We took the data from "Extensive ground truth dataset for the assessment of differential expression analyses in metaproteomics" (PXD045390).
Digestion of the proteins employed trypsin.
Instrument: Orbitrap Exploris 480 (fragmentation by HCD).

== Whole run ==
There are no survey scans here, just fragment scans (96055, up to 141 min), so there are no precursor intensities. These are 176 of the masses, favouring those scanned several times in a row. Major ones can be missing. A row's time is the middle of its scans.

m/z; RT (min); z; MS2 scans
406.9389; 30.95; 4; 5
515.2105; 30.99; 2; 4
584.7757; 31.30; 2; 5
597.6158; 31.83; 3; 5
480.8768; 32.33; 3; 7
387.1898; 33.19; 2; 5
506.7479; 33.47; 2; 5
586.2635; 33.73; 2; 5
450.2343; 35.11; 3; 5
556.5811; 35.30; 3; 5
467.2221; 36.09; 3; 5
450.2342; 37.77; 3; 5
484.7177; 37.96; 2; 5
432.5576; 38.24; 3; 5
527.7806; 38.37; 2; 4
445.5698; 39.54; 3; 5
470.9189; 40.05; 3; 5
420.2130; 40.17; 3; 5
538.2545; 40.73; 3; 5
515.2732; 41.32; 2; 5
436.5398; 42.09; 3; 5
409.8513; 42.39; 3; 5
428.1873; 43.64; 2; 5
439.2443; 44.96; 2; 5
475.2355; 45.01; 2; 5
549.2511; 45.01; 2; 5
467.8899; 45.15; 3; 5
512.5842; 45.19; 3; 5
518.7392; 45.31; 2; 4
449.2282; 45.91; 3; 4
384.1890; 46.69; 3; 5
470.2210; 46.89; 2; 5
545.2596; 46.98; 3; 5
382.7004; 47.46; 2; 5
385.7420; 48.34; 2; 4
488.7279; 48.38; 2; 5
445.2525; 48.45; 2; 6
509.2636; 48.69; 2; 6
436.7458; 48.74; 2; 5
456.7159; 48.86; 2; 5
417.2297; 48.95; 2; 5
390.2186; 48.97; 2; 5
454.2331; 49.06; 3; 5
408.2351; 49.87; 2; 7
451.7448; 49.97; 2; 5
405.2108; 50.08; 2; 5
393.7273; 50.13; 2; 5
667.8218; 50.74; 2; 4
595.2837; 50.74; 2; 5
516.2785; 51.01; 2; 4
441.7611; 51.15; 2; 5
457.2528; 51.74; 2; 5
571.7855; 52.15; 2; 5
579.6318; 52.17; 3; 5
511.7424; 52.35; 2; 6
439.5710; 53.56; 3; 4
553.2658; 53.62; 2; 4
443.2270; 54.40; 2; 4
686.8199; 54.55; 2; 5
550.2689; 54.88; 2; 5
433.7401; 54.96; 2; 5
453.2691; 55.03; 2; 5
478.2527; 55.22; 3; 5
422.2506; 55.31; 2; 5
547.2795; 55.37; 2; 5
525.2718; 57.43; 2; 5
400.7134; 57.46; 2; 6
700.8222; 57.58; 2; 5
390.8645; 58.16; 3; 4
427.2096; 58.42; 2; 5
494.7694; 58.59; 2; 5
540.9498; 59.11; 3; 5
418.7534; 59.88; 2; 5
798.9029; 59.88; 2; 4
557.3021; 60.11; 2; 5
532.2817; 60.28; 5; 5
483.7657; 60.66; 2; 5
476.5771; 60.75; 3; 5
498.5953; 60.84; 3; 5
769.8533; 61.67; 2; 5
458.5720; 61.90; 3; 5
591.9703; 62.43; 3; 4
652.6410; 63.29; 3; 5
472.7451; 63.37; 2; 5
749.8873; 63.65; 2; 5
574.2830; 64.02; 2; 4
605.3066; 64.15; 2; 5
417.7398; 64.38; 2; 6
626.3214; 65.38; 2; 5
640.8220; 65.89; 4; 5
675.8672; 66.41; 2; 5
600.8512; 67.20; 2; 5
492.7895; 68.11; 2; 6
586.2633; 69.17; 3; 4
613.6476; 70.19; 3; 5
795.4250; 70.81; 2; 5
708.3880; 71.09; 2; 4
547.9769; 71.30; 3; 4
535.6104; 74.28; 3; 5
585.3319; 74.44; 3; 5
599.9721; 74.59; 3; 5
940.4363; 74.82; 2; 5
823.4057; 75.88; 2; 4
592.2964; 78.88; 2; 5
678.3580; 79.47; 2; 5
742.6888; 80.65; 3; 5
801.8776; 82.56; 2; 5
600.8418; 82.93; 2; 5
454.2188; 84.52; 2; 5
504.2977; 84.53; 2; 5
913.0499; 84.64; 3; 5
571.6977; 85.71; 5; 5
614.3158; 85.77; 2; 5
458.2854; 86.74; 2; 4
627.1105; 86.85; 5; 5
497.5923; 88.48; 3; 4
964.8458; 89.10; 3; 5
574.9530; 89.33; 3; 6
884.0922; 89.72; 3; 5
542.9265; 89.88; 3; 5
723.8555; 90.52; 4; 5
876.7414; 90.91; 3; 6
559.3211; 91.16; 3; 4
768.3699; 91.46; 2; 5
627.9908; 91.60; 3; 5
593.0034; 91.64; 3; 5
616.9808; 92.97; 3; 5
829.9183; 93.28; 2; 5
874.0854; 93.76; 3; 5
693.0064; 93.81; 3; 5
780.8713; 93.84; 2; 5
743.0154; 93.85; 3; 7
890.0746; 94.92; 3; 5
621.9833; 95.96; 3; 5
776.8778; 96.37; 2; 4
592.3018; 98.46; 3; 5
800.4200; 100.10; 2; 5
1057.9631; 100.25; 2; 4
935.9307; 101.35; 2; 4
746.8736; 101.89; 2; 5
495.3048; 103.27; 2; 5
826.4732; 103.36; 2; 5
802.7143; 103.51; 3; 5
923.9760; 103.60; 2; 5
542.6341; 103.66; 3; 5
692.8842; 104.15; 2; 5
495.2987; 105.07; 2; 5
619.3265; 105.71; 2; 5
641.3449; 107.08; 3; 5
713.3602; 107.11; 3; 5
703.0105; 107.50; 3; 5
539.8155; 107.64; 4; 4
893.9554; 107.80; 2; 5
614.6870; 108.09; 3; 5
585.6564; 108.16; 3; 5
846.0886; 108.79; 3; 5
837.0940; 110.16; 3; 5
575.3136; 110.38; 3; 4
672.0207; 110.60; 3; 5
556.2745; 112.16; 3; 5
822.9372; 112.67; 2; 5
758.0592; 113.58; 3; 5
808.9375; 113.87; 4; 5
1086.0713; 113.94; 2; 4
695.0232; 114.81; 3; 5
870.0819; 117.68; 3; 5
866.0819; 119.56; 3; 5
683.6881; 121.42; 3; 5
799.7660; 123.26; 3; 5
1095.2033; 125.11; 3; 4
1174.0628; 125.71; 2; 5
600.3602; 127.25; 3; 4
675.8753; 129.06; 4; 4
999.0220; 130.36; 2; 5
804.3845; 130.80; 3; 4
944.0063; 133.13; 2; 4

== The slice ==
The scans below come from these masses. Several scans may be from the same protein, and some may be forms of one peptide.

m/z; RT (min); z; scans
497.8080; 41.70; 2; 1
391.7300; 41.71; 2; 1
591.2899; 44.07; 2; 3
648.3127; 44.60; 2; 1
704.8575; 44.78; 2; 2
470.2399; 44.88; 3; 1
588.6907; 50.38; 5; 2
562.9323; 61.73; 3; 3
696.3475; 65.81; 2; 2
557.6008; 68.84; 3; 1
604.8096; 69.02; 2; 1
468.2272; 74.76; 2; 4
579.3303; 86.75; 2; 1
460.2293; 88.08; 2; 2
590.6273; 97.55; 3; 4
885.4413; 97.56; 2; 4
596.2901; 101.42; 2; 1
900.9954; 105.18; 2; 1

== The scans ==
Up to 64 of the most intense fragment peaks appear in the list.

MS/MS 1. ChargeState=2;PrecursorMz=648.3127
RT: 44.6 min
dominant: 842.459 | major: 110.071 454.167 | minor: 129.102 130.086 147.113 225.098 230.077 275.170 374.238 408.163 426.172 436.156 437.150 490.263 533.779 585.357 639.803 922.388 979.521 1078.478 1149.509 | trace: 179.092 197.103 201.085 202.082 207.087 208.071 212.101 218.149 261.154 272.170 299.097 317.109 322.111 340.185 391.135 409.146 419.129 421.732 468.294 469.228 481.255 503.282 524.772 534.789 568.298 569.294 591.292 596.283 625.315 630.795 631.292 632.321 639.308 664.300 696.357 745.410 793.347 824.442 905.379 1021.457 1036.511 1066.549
Proposed sequence: NDSHPIEEVGAK
Confidence in the match: 0.99
Source protein: Ketol-acid reductoisomerase (NADP(+)) (ilvC, Q1MED4, Rhizobium johnstonii)
Ion assignments: [(110.071, "Imm-H"), (129.102, "y1-H2O"), (130.086, "y1-NH3"), (147.113, "y1"), (197.103, "int(SH-CO)"), (202.082, "a2"), (207.087, "int(SH-H2O)"), (218.149, "y2"), (225.098, "int(SH)"), (230.077, "b2"), (275.170, "y3"), (299.097, "b3-H2O"), (317.109, "b3"), (340.185, "int(PIE)"), (374.238, "y4"), (421.732, "y8 2+"), (426.172, "a4"), (436.156, "b4-H2O"), (454.167, "b4"), (469.228, "int(PIEE)"), (481.255, "y9-H2O 2+"), (490.263, "y9 2+"), (503.282, "y5"), (524.772, "y10-H2O 2+"), (533.779, "y10 2+"), (568.298, "int(PIEEV)"), (591.292, "y11 2+"), (625.315, "int(PIEEVG)"), (632.321, "y6"), (639.308, "precursor-H2O 2+"), (639.803, "precursor-NH3 2+"), (664.300, "b6"), (745.410, "y7"), (793.347, "b7"), (824.442, "y8-H2O"), (842.459, "y8"), (922.388, "b8"), (979.521, "y9"), (1021.457, "b9"), (1066.549, "y10"), (1078.478, "b10"), (1149.509, "b11")]

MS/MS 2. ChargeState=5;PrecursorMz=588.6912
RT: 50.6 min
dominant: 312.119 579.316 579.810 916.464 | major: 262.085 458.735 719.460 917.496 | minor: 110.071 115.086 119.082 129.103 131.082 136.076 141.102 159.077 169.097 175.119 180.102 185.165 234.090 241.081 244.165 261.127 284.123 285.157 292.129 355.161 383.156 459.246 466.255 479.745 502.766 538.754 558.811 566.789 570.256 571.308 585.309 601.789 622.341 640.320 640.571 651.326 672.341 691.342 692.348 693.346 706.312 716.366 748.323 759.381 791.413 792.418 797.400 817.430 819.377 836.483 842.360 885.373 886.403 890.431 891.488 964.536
Proposed sequence: unassigned

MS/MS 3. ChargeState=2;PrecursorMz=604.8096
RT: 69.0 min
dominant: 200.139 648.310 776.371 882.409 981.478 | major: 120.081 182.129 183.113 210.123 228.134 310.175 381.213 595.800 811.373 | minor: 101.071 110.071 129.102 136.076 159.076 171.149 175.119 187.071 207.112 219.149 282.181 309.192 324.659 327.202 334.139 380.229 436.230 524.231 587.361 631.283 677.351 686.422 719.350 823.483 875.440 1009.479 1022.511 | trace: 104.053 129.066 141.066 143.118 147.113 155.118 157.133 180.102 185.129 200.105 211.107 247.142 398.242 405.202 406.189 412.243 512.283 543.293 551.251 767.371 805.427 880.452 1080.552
Proposed sequence: QVVAYPDNFR
Confidence in the match: 0.99
Source protein: NADH-ubiquinone oxidoreductase subunit (RL2104, Q1MHG6, Rhizobium johnstonii)
Ion assignments: [(101.071, "a1"), (120.081, "Imm-F"), (136.076, "Imm-Y"), (175.119, "y1"), (200.139, "a2"), (210.123, "b2-H2O"), (211.107, "b2-NH3"), (228.134, "b2"), (309.192, "b3-H2O"), (310.175, "b3-NH3"), (324.659, "y5 2+"), (327.202, "b3"), (380.229, "b4-H2O"), (381.213, "b4-NH3"), (398.242, "b4"), (406.189, "y6 2+"), (436.230, "y3"), (543.293, "b5-H2O"), (551.251, "y4"), (595.800, "precursor-H2O 2+"), (631.283, "y5-NH3"), (648.310, "y5"), (811.373, "y6"), (882.409, "y7"), (981.478, "y8"), (1080.552, "y9")]

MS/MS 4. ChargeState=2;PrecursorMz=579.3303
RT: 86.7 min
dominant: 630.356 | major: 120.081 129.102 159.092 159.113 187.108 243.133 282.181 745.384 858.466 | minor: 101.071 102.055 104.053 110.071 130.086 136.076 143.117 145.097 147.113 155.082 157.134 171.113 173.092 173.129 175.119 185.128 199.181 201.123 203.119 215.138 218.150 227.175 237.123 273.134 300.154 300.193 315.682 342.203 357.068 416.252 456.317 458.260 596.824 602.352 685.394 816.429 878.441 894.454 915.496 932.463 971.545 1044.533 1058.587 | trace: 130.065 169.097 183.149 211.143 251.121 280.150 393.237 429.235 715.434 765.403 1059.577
Proposed sequence: VSLLDPSASIR
Confidence in the match: 0.99
Source protein: ABC transporter (B5P46_09175, A0A4Q1UCR2, Rhizobium leguminosarum)
Ion assignments: [(159.113, "a2"), (169.097, "b2-H2O"), (175.119, "y1"), (187.108, "b2"), (282.181, "b3-H2O"), (300.193, "b3"), (315.682, "y6 2+"), (342.203, "int(LLD)"), (429.235, "int(SLLD)"), (630.356, "y6"), (745.384, "y7"), (858.466, "y8"), (971.545, "y9"), (1058.587, "y10")]

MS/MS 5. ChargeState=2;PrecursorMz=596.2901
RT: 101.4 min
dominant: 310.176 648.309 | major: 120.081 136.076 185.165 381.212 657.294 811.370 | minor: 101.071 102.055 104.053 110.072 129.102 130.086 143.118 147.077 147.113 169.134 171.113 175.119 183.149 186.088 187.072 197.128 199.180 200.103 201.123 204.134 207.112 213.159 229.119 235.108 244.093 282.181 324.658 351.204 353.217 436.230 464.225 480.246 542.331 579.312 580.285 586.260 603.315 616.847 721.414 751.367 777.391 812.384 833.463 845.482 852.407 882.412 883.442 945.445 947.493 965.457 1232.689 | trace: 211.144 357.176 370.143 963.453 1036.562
Against scan 3, this peptide measures about 17.04 Da lighter. Recurring here: scan 3's y1, y3, y5, y5 2+, y6 and y7. Moved by the same mass: that scan's b4 to 381.212.
Proposed sequence: (pyro)-QVVAYPDNFR
Confidence in the match: 0.98
Source protein: NADH-ubiquinone oxidoreductase subunit (RL2104, Q1MHG6, Rhizobium johnstonii)
Ion assignments: [(101.071, "Imm-Q"), (120.081, "Imm-F"), (136.076, "Imm-Y"), (143.118, "int(VA-CO)"), (171.113, "int(VA)"), (175.119, "y1"), (207.112, "int(AY-CO)"), (235.108, "int(AY)"), (282.181, "a3"), (310.176, "b3"), (324.658, "y5 2+"), (353.217, "a4"), (381.212, "b4"), (436.230, "y3"), (648.309, "y5"), (811.370, "y6"), (882.412, "y7")]
Probable second peptide in the scan: VIQDFMAQTGDVEFGK, charge 3, m/z 595.62; its peaks: y1 147.113, y2 204.134, b2 213.159, y3 351.204, y4 480.246, y5 579.312, b5 603.315, y8 852.407

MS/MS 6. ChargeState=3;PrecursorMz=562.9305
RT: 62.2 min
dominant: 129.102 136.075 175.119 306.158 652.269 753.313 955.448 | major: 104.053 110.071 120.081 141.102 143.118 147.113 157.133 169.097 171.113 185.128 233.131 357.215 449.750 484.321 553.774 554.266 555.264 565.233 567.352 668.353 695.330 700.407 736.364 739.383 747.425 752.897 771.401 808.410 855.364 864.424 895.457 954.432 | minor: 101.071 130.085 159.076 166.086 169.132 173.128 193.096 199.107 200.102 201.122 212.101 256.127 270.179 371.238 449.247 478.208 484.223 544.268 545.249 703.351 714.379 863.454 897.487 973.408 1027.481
Proposed sequence: KIDPIM(ox)GYTSSGDMR
Confidence in the match: 0.99
Source protein: NADH-ubiquinone oxidoreductase subunit (RL2104, Q1MHG6, Rhizobium johnstonii)
Ion assignments: [(104.053, "Imm-M"), (136.075, "Imm-Y"), (175.119, "y1"), (306.158, "y2"), (357.215, "b3"), (478.208, "y4"), (565.233, "y5"), (567.352, "b5"), (652.269, "y6"), (714.379, "b6"), (753.313, "y7"), (771.401, "b7"), (973.408, "y9")]

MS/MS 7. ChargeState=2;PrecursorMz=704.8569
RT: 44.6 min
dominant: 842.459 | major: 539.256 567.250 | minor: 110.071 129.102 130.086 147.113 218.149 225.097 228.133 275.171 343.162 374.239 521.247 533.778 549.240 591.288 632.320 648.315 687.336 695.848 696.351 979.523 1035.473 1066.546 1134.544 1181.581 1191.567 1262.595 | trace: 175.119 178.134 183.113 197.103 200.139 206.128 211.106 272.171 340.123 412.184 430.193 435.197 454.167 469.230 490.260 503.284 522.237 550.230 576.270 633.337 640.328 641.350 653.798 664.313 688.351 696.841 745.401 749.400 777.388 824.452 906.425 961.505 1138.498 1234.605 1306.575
Relative to scan 1, this peptide measures about 113.09 Da heavier. The peaks in common include that scan's y6, y7, y8, y9, y9 2+, y10, y10 2+ and y11 2+. Shifted by that mass: scan 1's b2 to 343.162 (b3 here), b3 to 430.193 (b4 here), b4 to 567.250 (b5 here), b6 to 777.388 (b7 here), b7 to 906.425 (b8 here).
Proposed sequence: LNDSHPIEEVGAK
Confidence in the match: 0.99
Source protein: Ketol-acid reductoisomerase (NADP(+)) (ilvC, Q1MED4, Rhizobium johnstonii)
Ion assignments: [(110.071, "Imm-H"), (129.102, "y1-H2O"), (130.086, "y1-NH3"), (147.113, "y1"), (197.103, "int(SH-CO)"), (200.139, "a2"), (211.106, "b2-NH3"), (218.149, "y2"), (225.097, "int(SH)"), (228.133, "b2"), (275.171, "y3"), (340.123, "int(DSH)"), (343.162, "b3"), (374.239, "y4"), (412.184, "b4-H2O"), (430.193, "b4"), (454.167, "int(NDSH)"), (469.230, "int(PIEE)"), (490.260, "y9 2+"), (503.284, "y5"), (533.778, "y10 2+"), (539.256, "a5"), (549.240, "b5-H2O"), (550.230, "b5-NH3"), (567.250, "b5"), (591.288, "y11 2+"), (632.320, "y6"), (648.315, "y12 2+"), (664.313, "b6"), (695.848, "precursor-H2O 2+"), (696.351, "precursor-NH3 2+"), (745.401, "y7"), (777.388, "b7"), (824.452, "y8-H2O"), (842.459, "y8"), (906.425, "b8"), (961.505, "y9-H2O"), (979.523, "y9"), (1035.473, "b9"), (1066.546, "y10"), (1134.544, "b10"), (1181.581, "y11"), (1191.567, "b11"), (1234.605, "a12"), (1262.595, "b12")]

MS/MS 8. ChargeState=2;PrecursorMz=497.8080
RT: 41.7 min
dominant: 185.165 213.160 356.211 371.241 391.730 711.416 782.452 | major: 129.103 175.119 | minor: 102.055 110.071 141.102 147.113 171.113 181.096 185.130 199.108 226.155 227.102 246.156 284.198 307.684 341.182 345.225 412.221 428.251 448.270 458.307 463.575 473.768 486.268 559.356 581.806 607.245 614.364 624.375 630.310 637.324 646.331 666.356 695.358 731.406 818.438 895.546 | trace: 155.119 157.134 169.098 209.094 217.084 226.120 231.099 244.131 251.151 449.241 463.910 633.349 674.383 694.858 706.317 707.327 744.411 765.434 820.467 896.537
Proposed sequence: VIAPKDPVR
Confidence in the match: 0.99
Source protein: NADH-ubiquinone oxidoreductase subunit (RL2104, Q1MHG6, Rhizobium johnstonii)
Ion assignments: [(141.102, "int(AP-CO)"), (157.134, "int(IA-CO)"), (169.098, "int(AP)"), (175.119, "y1"), (185.130, "int(IA)"), (185.165, "a2"), (213.160, "b2"), (226.155, "int(PK)"), (244.131, "int(KD)"), (284.198, "b3"), (307.684, "y5 2+"), (341.182, "int(PKD)"), (356.211, "y6 2+"), (371.241, "y3"), (391.730, "y7 2+"), (412.221, "int(APKD)"), (448.270, "y8 2+"), (486.268, "y4"), (614.364, "y5"), (624.375, "b6"), (711.416, "y6"), (765.434, "y7-NH3"), (782.452, "y7")]
Probable second peptide in the scan: TPETDKSGDTLVAR, charge 3, m/z 497.26; its peaks: b2 199.108, y2 246.156, y3 345.225, y4 458.307, y5 559.356, y6 674.383, y7 731.406, y8 818.438

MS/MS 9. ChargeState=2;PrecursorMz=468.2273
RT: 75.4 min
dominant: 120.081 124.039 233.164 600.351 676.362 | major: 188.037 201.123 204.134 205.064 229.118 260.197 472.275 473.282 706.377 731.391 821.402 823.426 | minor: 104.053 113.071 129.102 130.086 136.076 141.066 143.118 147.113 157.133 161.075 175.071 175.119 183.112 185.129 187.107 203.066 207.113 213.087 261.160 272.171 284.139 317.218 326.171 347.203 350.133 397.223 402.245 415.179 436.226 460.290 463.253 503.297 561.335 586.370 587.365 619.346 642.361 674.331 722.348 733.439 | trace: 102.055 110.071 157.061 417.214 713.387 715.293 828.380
Proposed sequence: GM(ox)MPWIGK
Confidence in the match: 0.99
Source protein: Ketol-acid reductoisomerase (NADP(+)) (ilvC, Q1MED4, Rhizobium johnstonii)
Ion assignments: [(104.053, "Imm-M"), (129.102, "y1-H2O"), (130.086, "y1-NH3"), (141.066, "b2-CH4SO"), (147.113, "y1"), (187.107, "y2-NH3"), (204.134, "y2"), (205.064, "b2"), (317.218, "y3"), (436.226, "precursor-CH4SO 2+"), (503.297, "y4"), (600.351, "y5"), (731.391, "y6")]
Probable second peptide in the scan: SDFLALNR, charge 2, m/z 468.25; its peaks: y1 175.119, b2 203.066, b3 350.133, y3 402.245, y4 473.282, y5 586.370, y6 733.439

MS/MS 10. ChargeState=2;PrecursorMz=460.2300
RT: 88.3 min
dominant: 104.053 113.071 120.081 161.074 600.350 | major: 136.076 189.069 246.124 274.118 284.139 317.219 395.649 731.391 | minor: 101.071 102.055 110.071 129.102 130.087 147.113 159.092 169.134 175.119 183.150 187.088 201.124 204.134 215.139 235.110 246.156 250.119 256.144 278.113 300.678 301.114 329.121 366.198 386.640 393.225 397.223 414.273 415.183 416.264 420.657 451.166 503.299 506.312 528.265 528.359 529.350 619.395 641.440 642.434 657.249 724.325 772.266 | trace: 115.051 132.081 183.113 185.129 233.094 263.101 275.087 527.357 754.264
Against scan 9, the neutral mass is about 15.99 Da lighter. The peaks in common include that scan's y1, y2, y3, y4, y5 and y6. Shifted by that mass: scan 9's b2 to 189.069.
Proposed sequence: GMMPWIGK
Confidence in the match: 0.99
Source protein: Ketol-acid reductoisomerase (NADP(+)) (ilvC, Q1MED4, Rhizobium johnstonii)
Ion assignments: [(104.053, "Imm-M"), (129.102, "y1-H2O"), (130.087, "y1-NH3"), (147.113, "y1"), (159.092, "Imm-W"), (161.074, "a2"), (189.069, "b2"), (204.134, "y2"), (300.678, "y5 2+"), (317.219, "y3"), (366.198, "y6 2+"), (397.223, "int(PWI)"), (415.183, "int(MPW)"), (503.299, "y4"), (528.265, "int(MPWI)"), (600.350, "y5"), (731.391, "y6")]

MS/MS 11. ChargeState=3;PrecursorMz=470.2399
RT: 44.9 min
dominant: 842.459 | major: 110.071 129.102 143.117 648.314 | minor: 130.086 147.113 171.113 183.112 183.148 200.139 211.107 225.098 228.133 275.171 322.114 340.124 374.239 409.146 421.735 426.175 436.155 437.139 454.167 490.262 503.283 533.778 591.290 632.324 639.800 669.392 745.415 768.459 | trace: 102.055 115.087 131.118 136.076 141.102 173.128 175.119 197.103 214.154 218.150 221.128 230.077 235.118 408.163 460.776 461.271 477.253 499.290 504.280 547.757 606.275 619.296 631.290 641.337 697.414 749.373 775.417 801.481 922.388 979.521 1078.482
Same neutral mass as scan 7, in a different charge state and at about the same time. Recurring here: scan 7's y6, y7, y8, y9, y9 2+, y10 2+, y11 2+ and y12 2+.
Proposed sequence: LNDSHPIEEVGAK
Confidence in the match: 0.99
Source protein: Ketol-acid reductoisomerase (NADP(+)) (ilvC, Q1MED4, Rhizobium johnstonii)
Ion assignments: [(102.055, "Imm-E"), (110.071, "Imm-H"), (129.102, "y1-H2O"), (130.086, "y1-NH3"), (147.113, "y1"), (197.103, "int(SH-CO)"), (200.139, "a2"), (211.107, "b2-NH3"), (218.150, "y2"), (225.098, "int(SH)"), (228.133, "b2"), (230.077, "int(ND)"), (235.118, "int(HP)"), (275.171, "y3"), (322.114, "int(DSH-H2O)"), (340.124, "int(DSH)"), (374.239, "y4"), (421.735, "y8 2+"), (454.167, "int(NDSH)"), (490.262, "y9 2+"), (503.283, "y5"), (533.778, "y10 2+"), (591.290, "y11 2+"), (632.324, "y6"), (639.800, "y12-NH3 2+"), (648.314, "y12 2+"), (745.415, "y7"), (842.459, "y8"), (979.521, "y9")]

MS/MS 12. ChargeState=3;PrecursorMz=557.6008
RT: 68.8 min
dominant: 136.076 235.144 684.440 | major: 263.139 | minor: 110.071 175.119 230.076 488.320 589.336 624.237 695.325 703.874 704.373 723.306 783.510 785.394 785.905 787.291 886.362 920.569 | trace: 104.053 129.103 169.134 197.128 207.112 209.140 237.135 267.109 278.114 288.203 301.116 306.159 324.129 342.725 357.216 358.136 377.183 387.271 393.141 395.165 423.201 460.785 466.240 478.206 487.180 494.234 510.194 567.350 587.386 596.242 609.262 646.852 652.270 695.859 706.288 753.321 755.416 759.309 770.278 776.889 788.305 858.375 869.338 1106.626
Relative to scan 6, the neutral mass is about 15.99 Da lighter. The peaks in common include that scan's b3, b5, y1, y2, y4, y6 and y7. Moved by the same mass: scan 6's b7 to 755.416.
Proposed sequence: KIDPIMGYTSSGDMR
Confidence in the match: 0.99
Source protein: NADH-ubiquinone oxidoreductase subunit (RL2104, Q1MHG6, Rhizobium johnstonii)
Ion assignments: [(104.053, "Imm-M"), (136.076, "Imm-Y"), (175.119, "y1"), (306.159, "y2"), (357.216, "b3"), (478.206, "y4"), (567.350, "b5"), (609.262, "y11 2+"), (652.270, "y6"), (753.321, "y7"), (755.416, "b7")]
Probable second peptide in the scan: VYNDAGEHVPVTVLR, charge 3, m/z 556.96; its peaks: b2 263.139, y2 288.203, b3 377.183, y3 387.271, y4 488.320, y5 587.386, y6 684.440, y7 783.510, y8 920.569, y10 1106.626

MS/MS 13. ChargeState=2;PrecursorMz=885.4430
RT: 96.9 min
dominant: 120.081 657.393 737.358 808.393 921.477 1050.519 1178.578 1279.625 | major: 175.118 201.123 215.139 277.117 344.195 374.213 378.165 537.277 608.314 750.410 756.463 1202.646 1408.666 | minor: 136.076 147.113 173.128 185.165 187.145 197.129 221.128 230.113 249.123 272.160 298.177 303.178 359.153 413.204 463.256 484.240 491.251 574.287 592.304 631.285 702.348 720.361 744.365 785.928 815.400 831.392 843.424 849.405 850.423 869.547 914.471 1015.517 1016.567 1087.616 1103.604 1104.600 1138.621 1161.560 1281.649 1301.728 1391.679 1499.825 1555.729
Proposed sequence: LTFETQELAEAYAQR
Confidence in the match: 0.99
Source protein: NADH-ubiquinone oxidoreductase subunit (RL2104, Q1MHG6, Rhizobium johnstonii)
Ion assignments: [(120.081, "Imm-F"), (136.076, "Imm-Y"), (175.118, "y1"), (187.145, "a2"), (197.129, "b2-H2O"), (215.139, "b2"), (221.128, "int(TF-CO)"), (230.113, "int(TQ)"), (249.123, "int(TF)"), (277.117, "int(FE)"), (303.178, "y2"), (344.195, "b3-H2O"), (359.153, "int(ETQ)"), (374.213, "y3"), (378.165, "int(TFE)"), (463.256, "a4"), (491.251, "b4"), (537.277, "y4"), (574.287, "b5-H2O"), (592.304, "b5"), (608.314, "y5"), (702.348, "b6-H2O"), (720.361, "b6"), (737.358, "y6"), (808.393, "y7"), (831.392, "b7-H2O"), (849.405, "b7"), (921.477, "y8"), (1015.517, "b9-H2O"), (1050.519, "y9"), (1161.560, "y10-NH3"), (1178.578, "y10"), (1279.625, "y11"), (1408.666, "y12"), (1555.729, "y13")]
Probable second peptide in the scan: TVAPTVDAM(ox)IVPGSGLVK, charge 2, m/z 885.99; its peaks: y1 147.113, b2 201.123, b3 272.160, y7 657.393, y8 756.463, y9 869.547, y11 1087.616, y12 1202.646

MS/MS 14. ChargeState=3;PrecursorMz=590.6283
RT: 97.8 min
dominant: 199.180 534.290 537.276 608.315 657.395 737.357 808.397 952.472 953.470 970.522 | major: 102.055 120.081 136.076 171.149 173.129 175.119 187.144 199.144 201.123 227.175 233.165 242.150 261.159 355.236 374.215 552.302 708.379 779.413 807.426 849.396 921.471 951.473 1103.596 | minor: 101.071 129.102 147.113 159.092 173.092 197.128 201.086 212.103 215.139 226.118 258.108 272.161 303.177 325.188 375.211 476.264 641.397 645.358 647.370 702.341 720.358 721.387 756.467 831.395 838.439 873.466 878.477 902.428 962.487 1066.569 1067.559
Same neutral mass as scan 13, at another charge. The peaks in common include scan 13's y1, y2, y3, y4, y5, y6, y7 and y8.
Proposed sequence: LTFETQELAEAYAQR
Confidence in the match: 0.99
Source protein: NADH-ubiquinone oxidoreductase subunit (RL2104, Q1MHG6, Rhizobium johnstonii)
Ion assignments: [(101.071, "Imm-Q"), (102.055, "Imm-E"), (120.081, "Imm-F"), (136.076, "Imm-Y"), (175.119, "y1"), (187.144, "a2"), (197.128, "b2-H2O"), (215.139, "b2"), (303.177, "y2"), (374.215, "y3"), (537.276, "y4"), (608.315, "y5"), (702.341, "b6-H2O"), (720.358, "b6"), (737.357, "y6"), (808.397, "y7"), (831.395, "b7-H2O"), (849.396, "b7"), (921.471, "y8"), (962.487, "b8")]
Probable second peptide in the scan: GGPPDLEDIIR, charge 2, m/z 591.32; its peaks: b3 212.103, y5 645.358, y7 873.466, y8 970.522

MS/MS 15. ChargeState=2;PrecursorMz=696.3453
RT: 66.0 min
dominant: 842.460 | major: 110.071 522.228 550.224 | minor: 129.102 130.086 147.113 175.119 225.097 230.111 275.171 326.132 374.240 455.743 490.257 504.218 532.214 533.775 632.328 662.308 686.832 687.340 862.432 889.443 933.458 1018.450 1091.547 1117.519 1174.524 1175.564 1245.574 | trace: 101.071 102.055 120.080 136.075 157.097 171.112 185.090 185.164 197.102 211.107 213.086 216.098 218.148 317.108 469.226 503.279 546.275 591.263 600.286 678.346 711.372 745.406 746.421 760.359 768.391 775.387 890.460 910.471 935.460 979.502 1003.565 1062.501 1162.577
Against scan 11, the neutral mass is about 17.02 Da lighter. The peaks in common include scan 11's y4, y5, y6, y7, y8, y9, y9 2+ and y10 2+. Moved by the same mass: scan 11's b2 to 211.107.
Proposed sequence: LN(-nh3)DSHPIEEVGAK
Confidence in the match: 0.75
Source protein: Ketol-acid reductoisomerase (NADP(+)) (ilvC, Q1MED4, Rhizobium johnstonii), if the peptide is right
Ion assignments: [(102.055, "Imm-E"), (110.071, "Imm-H"), (129.102, "y1-H2O"), (130.086, "y1-NH3"), (147.113, "y1"), (157.097, "int(VG)"), (197.102, "int(SH-CO)"), (211.107, "b2"), (218.148, "y2"), (225.097, "int(SH)"), (275.171, "y3"), (326.132, "b3"), (374.240, "y4"), (469.226, "int(PIEE)"), (490.257, "y9 2+"), (503.279, "y5"), (522.228, "a5"), (532.214, "b5-H2O"), (533.775, "y10 2+"), (550.224, "b5"), (632.328, "y6"), (687.340, "precursor-H2O 2+"), (745.406, "y7"), (760.359, "b7"), (842.460, "y8"), (979.502, "y9"), (1018.450, "b9"), (1117.519, "b10"), (1174.524, "b11"), (1245.574, "b12")]

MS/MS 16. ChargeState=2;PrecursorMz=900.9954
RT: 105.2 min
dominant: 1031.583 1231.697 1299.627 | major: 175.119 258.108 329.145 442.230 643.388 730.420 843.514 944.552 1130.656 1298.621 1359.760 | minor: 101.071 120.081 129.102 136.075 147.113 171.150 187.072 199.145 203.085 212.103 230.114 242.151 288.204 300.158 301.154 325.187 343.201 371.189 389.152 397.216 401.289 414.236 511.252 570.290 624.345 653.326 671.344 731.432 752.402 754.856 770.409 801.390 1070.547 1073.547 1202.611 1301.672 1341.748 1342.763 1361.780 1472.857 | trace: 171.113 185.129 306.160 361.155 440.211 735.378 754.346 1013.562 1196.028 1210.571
Proposed sequence: ADAALQTVSTLSGGQLLR
Confidence in the match: 0.99
Source protein: ABC transporter (B5P46_09175, A0A4Q1UCR2, Rhizobium leguminosarum)
Ion assignments: [(101.071, "Imm-Q"), (175.119, "y1"), (185.129, "int(AL)"), (187.072, "b2"), (230.114, "a3"), (242.151, "int(LQ)"), (258.108, "b3"), (288.204, "y2"), (301.154, "a4"), (325.187, "int(LQT-H2O)"), (329.145, "b4"), (343.201, "int(LQT)"), (401.289, "y3"), (414.236, "a5"), (442.230, "b5"), (570.290, "b6"), (643.388, "y6"), (653.326, "b7-H2O"), (671.344, "b7"), (730.420, "y7"), (752.402, "b8-H2O"), (770.409, "b8"), (843.514, "y8"), (944.552, "y9"), (1013.562, "y10-H2O"), (1031.583, "y10"), (1130.656, "y11"), (1231.697, "y12"), (1341.748, "y13-H2O"), (1359.760, "y13"), (1472.857, "y14")]

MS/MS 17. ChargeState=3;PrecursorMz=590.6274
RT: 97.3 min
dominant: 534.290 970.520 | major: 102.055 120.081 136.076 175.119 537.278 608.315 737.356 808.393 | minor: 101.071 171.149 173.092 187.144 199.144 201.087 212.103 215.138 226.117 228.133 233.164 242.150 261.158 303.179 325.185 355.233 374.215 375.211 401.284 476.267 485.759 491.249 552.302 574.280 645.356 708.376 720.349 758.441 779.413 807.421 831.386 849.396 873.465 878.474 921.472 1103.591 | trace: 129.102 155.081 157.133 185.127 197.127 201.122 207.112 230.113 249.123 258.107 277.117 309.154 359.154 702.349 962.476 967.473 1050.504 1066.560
The same precursor as scan 14 and at about the same time. Recurring here: that scan's y1, y2, y3, y4, y5, y6, y7 and y8.
Proposed sequence: LTFETQELAEAYAQR
Confidence in the match: 0.99
Source protein: NADH-ubiquinone oxidoreductase subunit (RL2104, Q1MHG6, Rhizobium johnstonii)
Ion assignments: [(101.071, "Imm-Q"), (102.055, "Imm-E"), (120.081, "Imm-F"), (136.076, "Imm-Y"), (175.119, "y1"), (187.144, "a2"), (197.127, "b2-H2O"), (215.138, "b2"), (303.179, "y2"), (359.154, "int(ETQ)"), (374.215, "y3"), (491.249, "b4"), (537.278, "y4"), (574.280, "b5-H2O"), (608.315, "y5"), (702.349, "b6-H2O"), (720.349, "b6"), (737.356, "y6"), (808.393, "y7"), (831.386, "b7-H2O"), (849.396, "b7"), (921.472, "y8"), (962.476, "b8"), (1050.504, "y9")]
Probable second peptide in the scan: GGPPDLEDIIR, charge 2, m/z 591.31; its peaks: b3 212.103, b4 309.154, y3 401.284, y5 645.356, y6 758.441, y7 873.465, y8 970.520

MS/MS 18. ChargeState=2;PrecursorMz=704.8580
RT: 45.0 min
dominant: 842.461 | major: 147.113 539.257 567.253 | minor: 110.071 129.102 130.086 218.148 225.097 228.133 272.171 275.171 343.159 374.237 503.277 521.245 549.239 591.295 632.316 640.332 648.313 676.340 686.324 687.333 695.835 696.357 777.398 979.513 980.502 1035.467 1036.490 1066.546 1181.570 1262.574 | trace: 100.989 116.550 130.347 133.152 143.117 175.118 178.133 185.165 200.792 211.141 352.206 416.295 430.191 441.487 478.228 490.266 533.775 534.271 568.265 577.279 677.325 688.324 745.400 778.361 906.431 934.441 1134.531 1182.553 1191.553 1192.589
Same precursor as scan 7 and at about the same time. Recurring here: that scan's y8, y9, y9 2+, y10, y10 2+, y11, y11 2+ and y12 2+.
Proposed sequence: LNDSHPIEEVGAK
Confidence in the match: 0.99
Source protein: Ketol-acid reductoisomerase (NADP(+)) (ilvC, Q1MED4, Rhizobium johnstonii)
Ion assignments: [(110.071, "Imm-H"), (129.102, "y1-H2O"), (130.086, "y1-NH3"), (147.113, "y1"), (211.141, "int(PI)"), (218.148, "y2"), (225.097, "int(SH)"), (228.133, "b2"), (275.171, "y3"), (343.159, "b3"), (374.237, "y4"), (430.191, "b4"), (490.266, "y9 2+"), (503.277, "y5"), (533.775, "y10 2+"), (539.257, "a5"), (549.239, "b5-H2O"), (567.253, "b5"), (591.295, "y11 2+"), (632.316, "y6"), (648.313, "y12 2+"), (695.835, "precursor-H2O 2+"), (696.357, "precursor-NH3 2+"), (745.400, "y7"), (777.398, "b7"), (842.461, "y8"), (906.431, "b8"), (979.513, "y9"), (1035.467, "b9"), (1066.546, "y10"), (1134.531, "b10"), (1181.570, "y11"), (1191.553, "b11"), (1262.574, "b12")]

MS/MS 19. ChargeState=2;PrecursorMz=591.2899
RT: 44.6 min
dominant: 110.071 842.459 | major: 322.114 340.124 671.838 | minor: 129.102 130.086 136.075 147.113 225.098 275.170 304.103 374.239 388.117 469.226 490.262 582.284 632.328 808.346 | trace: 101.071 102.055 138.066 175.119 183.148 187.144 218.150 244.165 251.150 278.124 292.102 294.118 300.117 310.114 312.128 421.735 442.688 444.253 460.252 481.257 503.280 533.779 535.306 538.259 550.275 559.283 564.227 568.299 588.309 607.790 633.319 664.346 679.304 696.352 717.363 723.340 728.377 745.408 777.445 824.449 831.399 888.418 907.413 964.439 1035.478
Compared with scan 1, the neutral mass is about 114.05 Da lighter. Shared peaks include scan 1's y4, y5, y6, y7, y8, y8 2+, y9 2+ and y10 2+. Shifted by that mass: scan 1's b4 to 340.124 (b3 here), b7 to 679.304 (b6 here), b8 to 808.346 (b7 here), b9 to 907.413 (b8 here), b10 to 964.439 (b9 here).
Proposed sequence: DSHPIEEVGAK
Confidence in the match: 0.99
Source protein: Ketol-acid reductoisomerase (NADP(+)) (ilvC, Q1MED4, Rhizobium johnstonii)
Ion assignments: [(102.055, "Imm-E"), (110.071, "Imm-H"), (129.102, "y1-H2O"), (130.086, "y1-NH3"), (147.113, "y1"), (218.150, "y2"), (225.098, "int(SH)"), (275.170, "y3"), (312.128, "a3"), (322.114, "b3-H2O"), (340.124, "b3"), (374.239, "y4"), (421.735, "y8 2+"), (469.226, "int(PIEE)"), (481.257, "y9-H2O 2+"), (490.262, "y9 2+"), (503.280, "y5"), (533.779, "y10 2+"), (568.299, "int(PIEEV)"), (582.284, "precursor-H2O 2+"), (632.328, "y6"), (679.304, "b6"), (728.377, "y7-NH3"), (745.408, "y7"), (808.346, "b7"), (824.449, "y8-H2O"), (842.459, "y8"), (907.413, "b8"), (964.439, "b9"), (1035.478, "b10")]

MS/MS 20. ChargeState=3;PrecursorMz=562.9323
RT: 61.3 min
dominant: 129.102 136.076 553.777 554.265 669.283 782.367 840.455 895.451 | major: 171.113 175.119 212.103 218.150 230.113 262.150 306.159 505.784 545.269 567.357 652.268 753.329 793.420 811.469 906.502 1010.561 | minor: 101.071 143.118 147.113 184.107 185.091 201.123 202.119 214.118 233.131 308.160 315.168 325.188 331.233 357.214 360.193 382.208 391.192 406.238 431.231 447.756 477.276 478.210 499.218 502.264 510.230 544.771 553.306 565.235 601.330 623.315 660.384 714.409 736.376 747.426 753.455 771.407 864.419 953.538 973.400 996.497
The same precursor as scan 6. Recurring here: scan 6's b7, y1, y2, y4, y5, y6, y7 and y9.
Proposed sequence: KIDPIM(ox)GYTSSGDMR
Confidence in the match: 0.99
Source protein: NADH-ubiquinone oxidoreductase subunit (RL2104, Q1MHG6, Rhizobium johnstonii)
Ion assignments: [(136.076, "Imm-Y"), (175.119, "y1"), (306.159, "y2"), (357.214, "b3"), (478.210, "y4"), (565.235, "y5"), (567.357, "b5"), (652.268, "y6"), (753.329, "y7"), (771.407, "b7"), (973.400, "y9")]
Probable second peptide in the scan: LGLSADHVIKA, charge 2, m/z 562.33; its peaks: b2 171.113, y2 218.150, y3 331.233, b8 793.420, y8 840.455, b9 906.502, y9 953.538, y10 1010.561

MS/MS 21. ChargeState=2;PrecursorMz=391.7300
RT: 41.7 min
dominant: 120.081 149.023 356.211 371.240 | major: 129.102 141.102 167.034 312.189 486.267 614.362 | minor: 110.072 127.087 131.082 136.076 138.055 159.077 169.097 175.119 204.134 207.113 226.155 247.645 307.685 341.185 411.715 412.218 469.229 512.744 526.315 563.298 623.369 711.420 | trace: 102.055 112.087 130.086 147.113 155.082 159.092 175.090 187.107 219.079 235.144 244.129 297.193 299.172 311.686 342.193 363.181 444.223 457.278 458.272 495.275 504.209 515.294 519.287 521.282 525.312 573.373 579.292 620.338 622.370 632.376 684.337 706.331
Relative to scan 8, this peptide measures about 212.16 Da lighter. Shared peaks include scan 8's y1, y3, y4, y5, y5 2+, y6 and y6 2+. Shifted by that mass: that scan's b6 to 412.218 (b4 here).
Proposed sequence: APKDPVR
Confidence in the match: 0.95
Source protein: NADH-ubiquinone oxidoreductase subunit (RL2104, Q1MHG6, Rhizobium johnstonii)
Ion assignments: [(112.087, "Imm-R-NH3"), (141.102, "a2"), (169.097, "b2"), (175.119, "y1"), (297.193, "b3"), (299.172, "y5-NH3 2+"), (307.685, "y5 2+"), (356.211, "y6 2+"), (371.240, "y3"), (412.218, "b4"), (486.267, "y4"), (614.362, "y5"), (711.420, "y6")]

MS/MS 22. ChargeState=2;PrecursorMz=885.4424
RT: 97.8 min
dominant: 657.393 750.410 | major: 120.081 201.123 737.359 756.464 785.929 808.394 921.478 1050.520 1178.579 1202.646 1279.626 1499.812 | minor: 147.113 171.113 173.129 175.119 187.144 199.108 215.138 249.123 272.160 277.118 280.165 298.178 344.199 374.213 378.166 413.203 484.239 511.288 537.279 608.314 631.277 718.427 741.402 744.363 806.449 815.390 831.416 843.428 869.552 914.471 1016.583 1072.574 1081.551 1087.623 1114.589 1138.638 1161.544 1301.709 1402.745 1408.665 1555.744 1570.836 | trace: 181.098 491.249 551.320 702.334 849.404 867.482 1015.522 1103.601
Same precursor as scan 13. Shared peaks include that scan's y6, y7, y8, y9, y10, y11, y12 and y13.
Proposed sequence: LTFETQELAEAYAQR
Confidence in the match: 0.99
Source protein: NADH-ubiquinone oxidoreductase subunit (RL2104, Q1MHG6, Rhizobium johnstonii)
Ion assignments: [(120.081, "Imm-F"), (175.119, "y1"), (187.144, "a2"), (215.138, "b2"), (344.199, "b3-H2O"), (374.213, "y3"), (378.166, "int(TFE)"), (491.249, "b4"), (537.279, "y4"), (608.314, "y5"), (737.359, "y6"), (808.394, "y7"), (849.404, "b7"), (921.478, "y8"), (1050.520, "y9"), (1161.544, "y10-NH3"), (1178.579, "y10"), (1279.626, "y11"), (1408.665, "y12"), (1555.744, "y13")]
Probable second peptide in the scan: TVAPTVDAM(ox)IVPGSGLVK, charge 2, m/z 885.99; its peaks: y1 147.113, b2 201.123, b3 272.160, y7 657.393, y8 756.464, y10 1016.583, y11 1087.623, y12 1202.646, y13 1301.709, y15 1499.812

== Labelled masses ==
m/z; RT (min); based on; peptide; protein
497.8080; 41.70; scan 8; VIAPKDPVR; NADH-ubiquinone oxidoreductase subunit (Q1MHG6)
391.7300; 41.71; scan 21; APKDPVR; NADH-ubiquinone oxidoreductase subunit (Q1MHG6)
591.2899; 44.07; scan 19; DSHPIEEVGAK; ilvC
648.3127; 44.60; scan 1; NDSHPIEEVGAK; ilvC
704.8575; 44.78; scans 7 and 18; LNDSHPIEEVGAK; ilvC
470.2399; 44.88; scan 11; LNDSHPIEEVGAK; ilvC
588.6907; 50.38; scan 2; unlabelled; -
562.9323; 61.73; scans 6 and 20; KIDPIM(ox)GYTSSGDMR; NADH-ubiquinone oxidoreductase subunit (Q1MHG6)
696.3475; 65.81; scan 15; LN(-nh3)DSHPIEEVGAK (uncertain); ilvC, if the peptide is right
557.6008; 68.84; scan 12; KIDPIMGYTSSGDMR; NADH-ubiquinone oxidoreductase subunit (Q1MHG6)
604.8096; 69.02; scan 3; QVVAYPDNFR; NADH-ubiquinone oxidoreductase subunit (Q1MHG6)
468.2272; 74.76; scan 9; GM(ox)MPWIGK; ilvC
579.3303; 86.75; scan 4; VSLLDPSASIR; ABC transporter (A0A4Q1UCR2)
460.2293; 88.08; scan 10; GMMPWIGK; ilvC
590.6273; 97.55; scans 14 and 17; LTFETQELAEAYAQR; NADH-ubiquinone oxidoreductase subunit (Q1MHG6)
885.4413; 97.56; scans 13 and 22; LTFETQELAEAYAQR; NADH-ubiquinone oxidoreductase subunit (Q1MHG6)
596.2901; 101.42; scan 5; (pyro)-QVVAYPDNFR; NADH-ubiquinone oxidoreductase subunit (Q1MHG6)
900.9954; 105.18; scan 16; ADAALQTVSTLSGGQLLR; ABC transporter (A0A4Q1UCR2)

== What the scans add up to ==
- Scans 1, 7, 9, 10, 11, 18 and 19: 4 peptides of Ketol-acid reductoisomerase (NADP(+)) (ilvC, Q1MED4, Rhizobium johnstonii). These scans cover residues 308-320 and 323-330 of its 339 residues. Scan 15 may belong here too.
- Scans 3, 5, 6, 8, 12, 13, 14, 17, 20, 21 and 22: 5 peptides of NADH-ubiquinone oxidoreductase subunit (RL2104, Q1MHG6, Rhizobium johnstonii). These scans cover residues 34-48, 53-67 and 74-92 of its 101 residues.
- Scans 4 and 16: 2 peptides of ABC transporter (B5P46_09175, A0A4Q1UCR2, Rhizobium leguminosarum). These scans cover residues 407-417 and 443-460 of its 531 residues.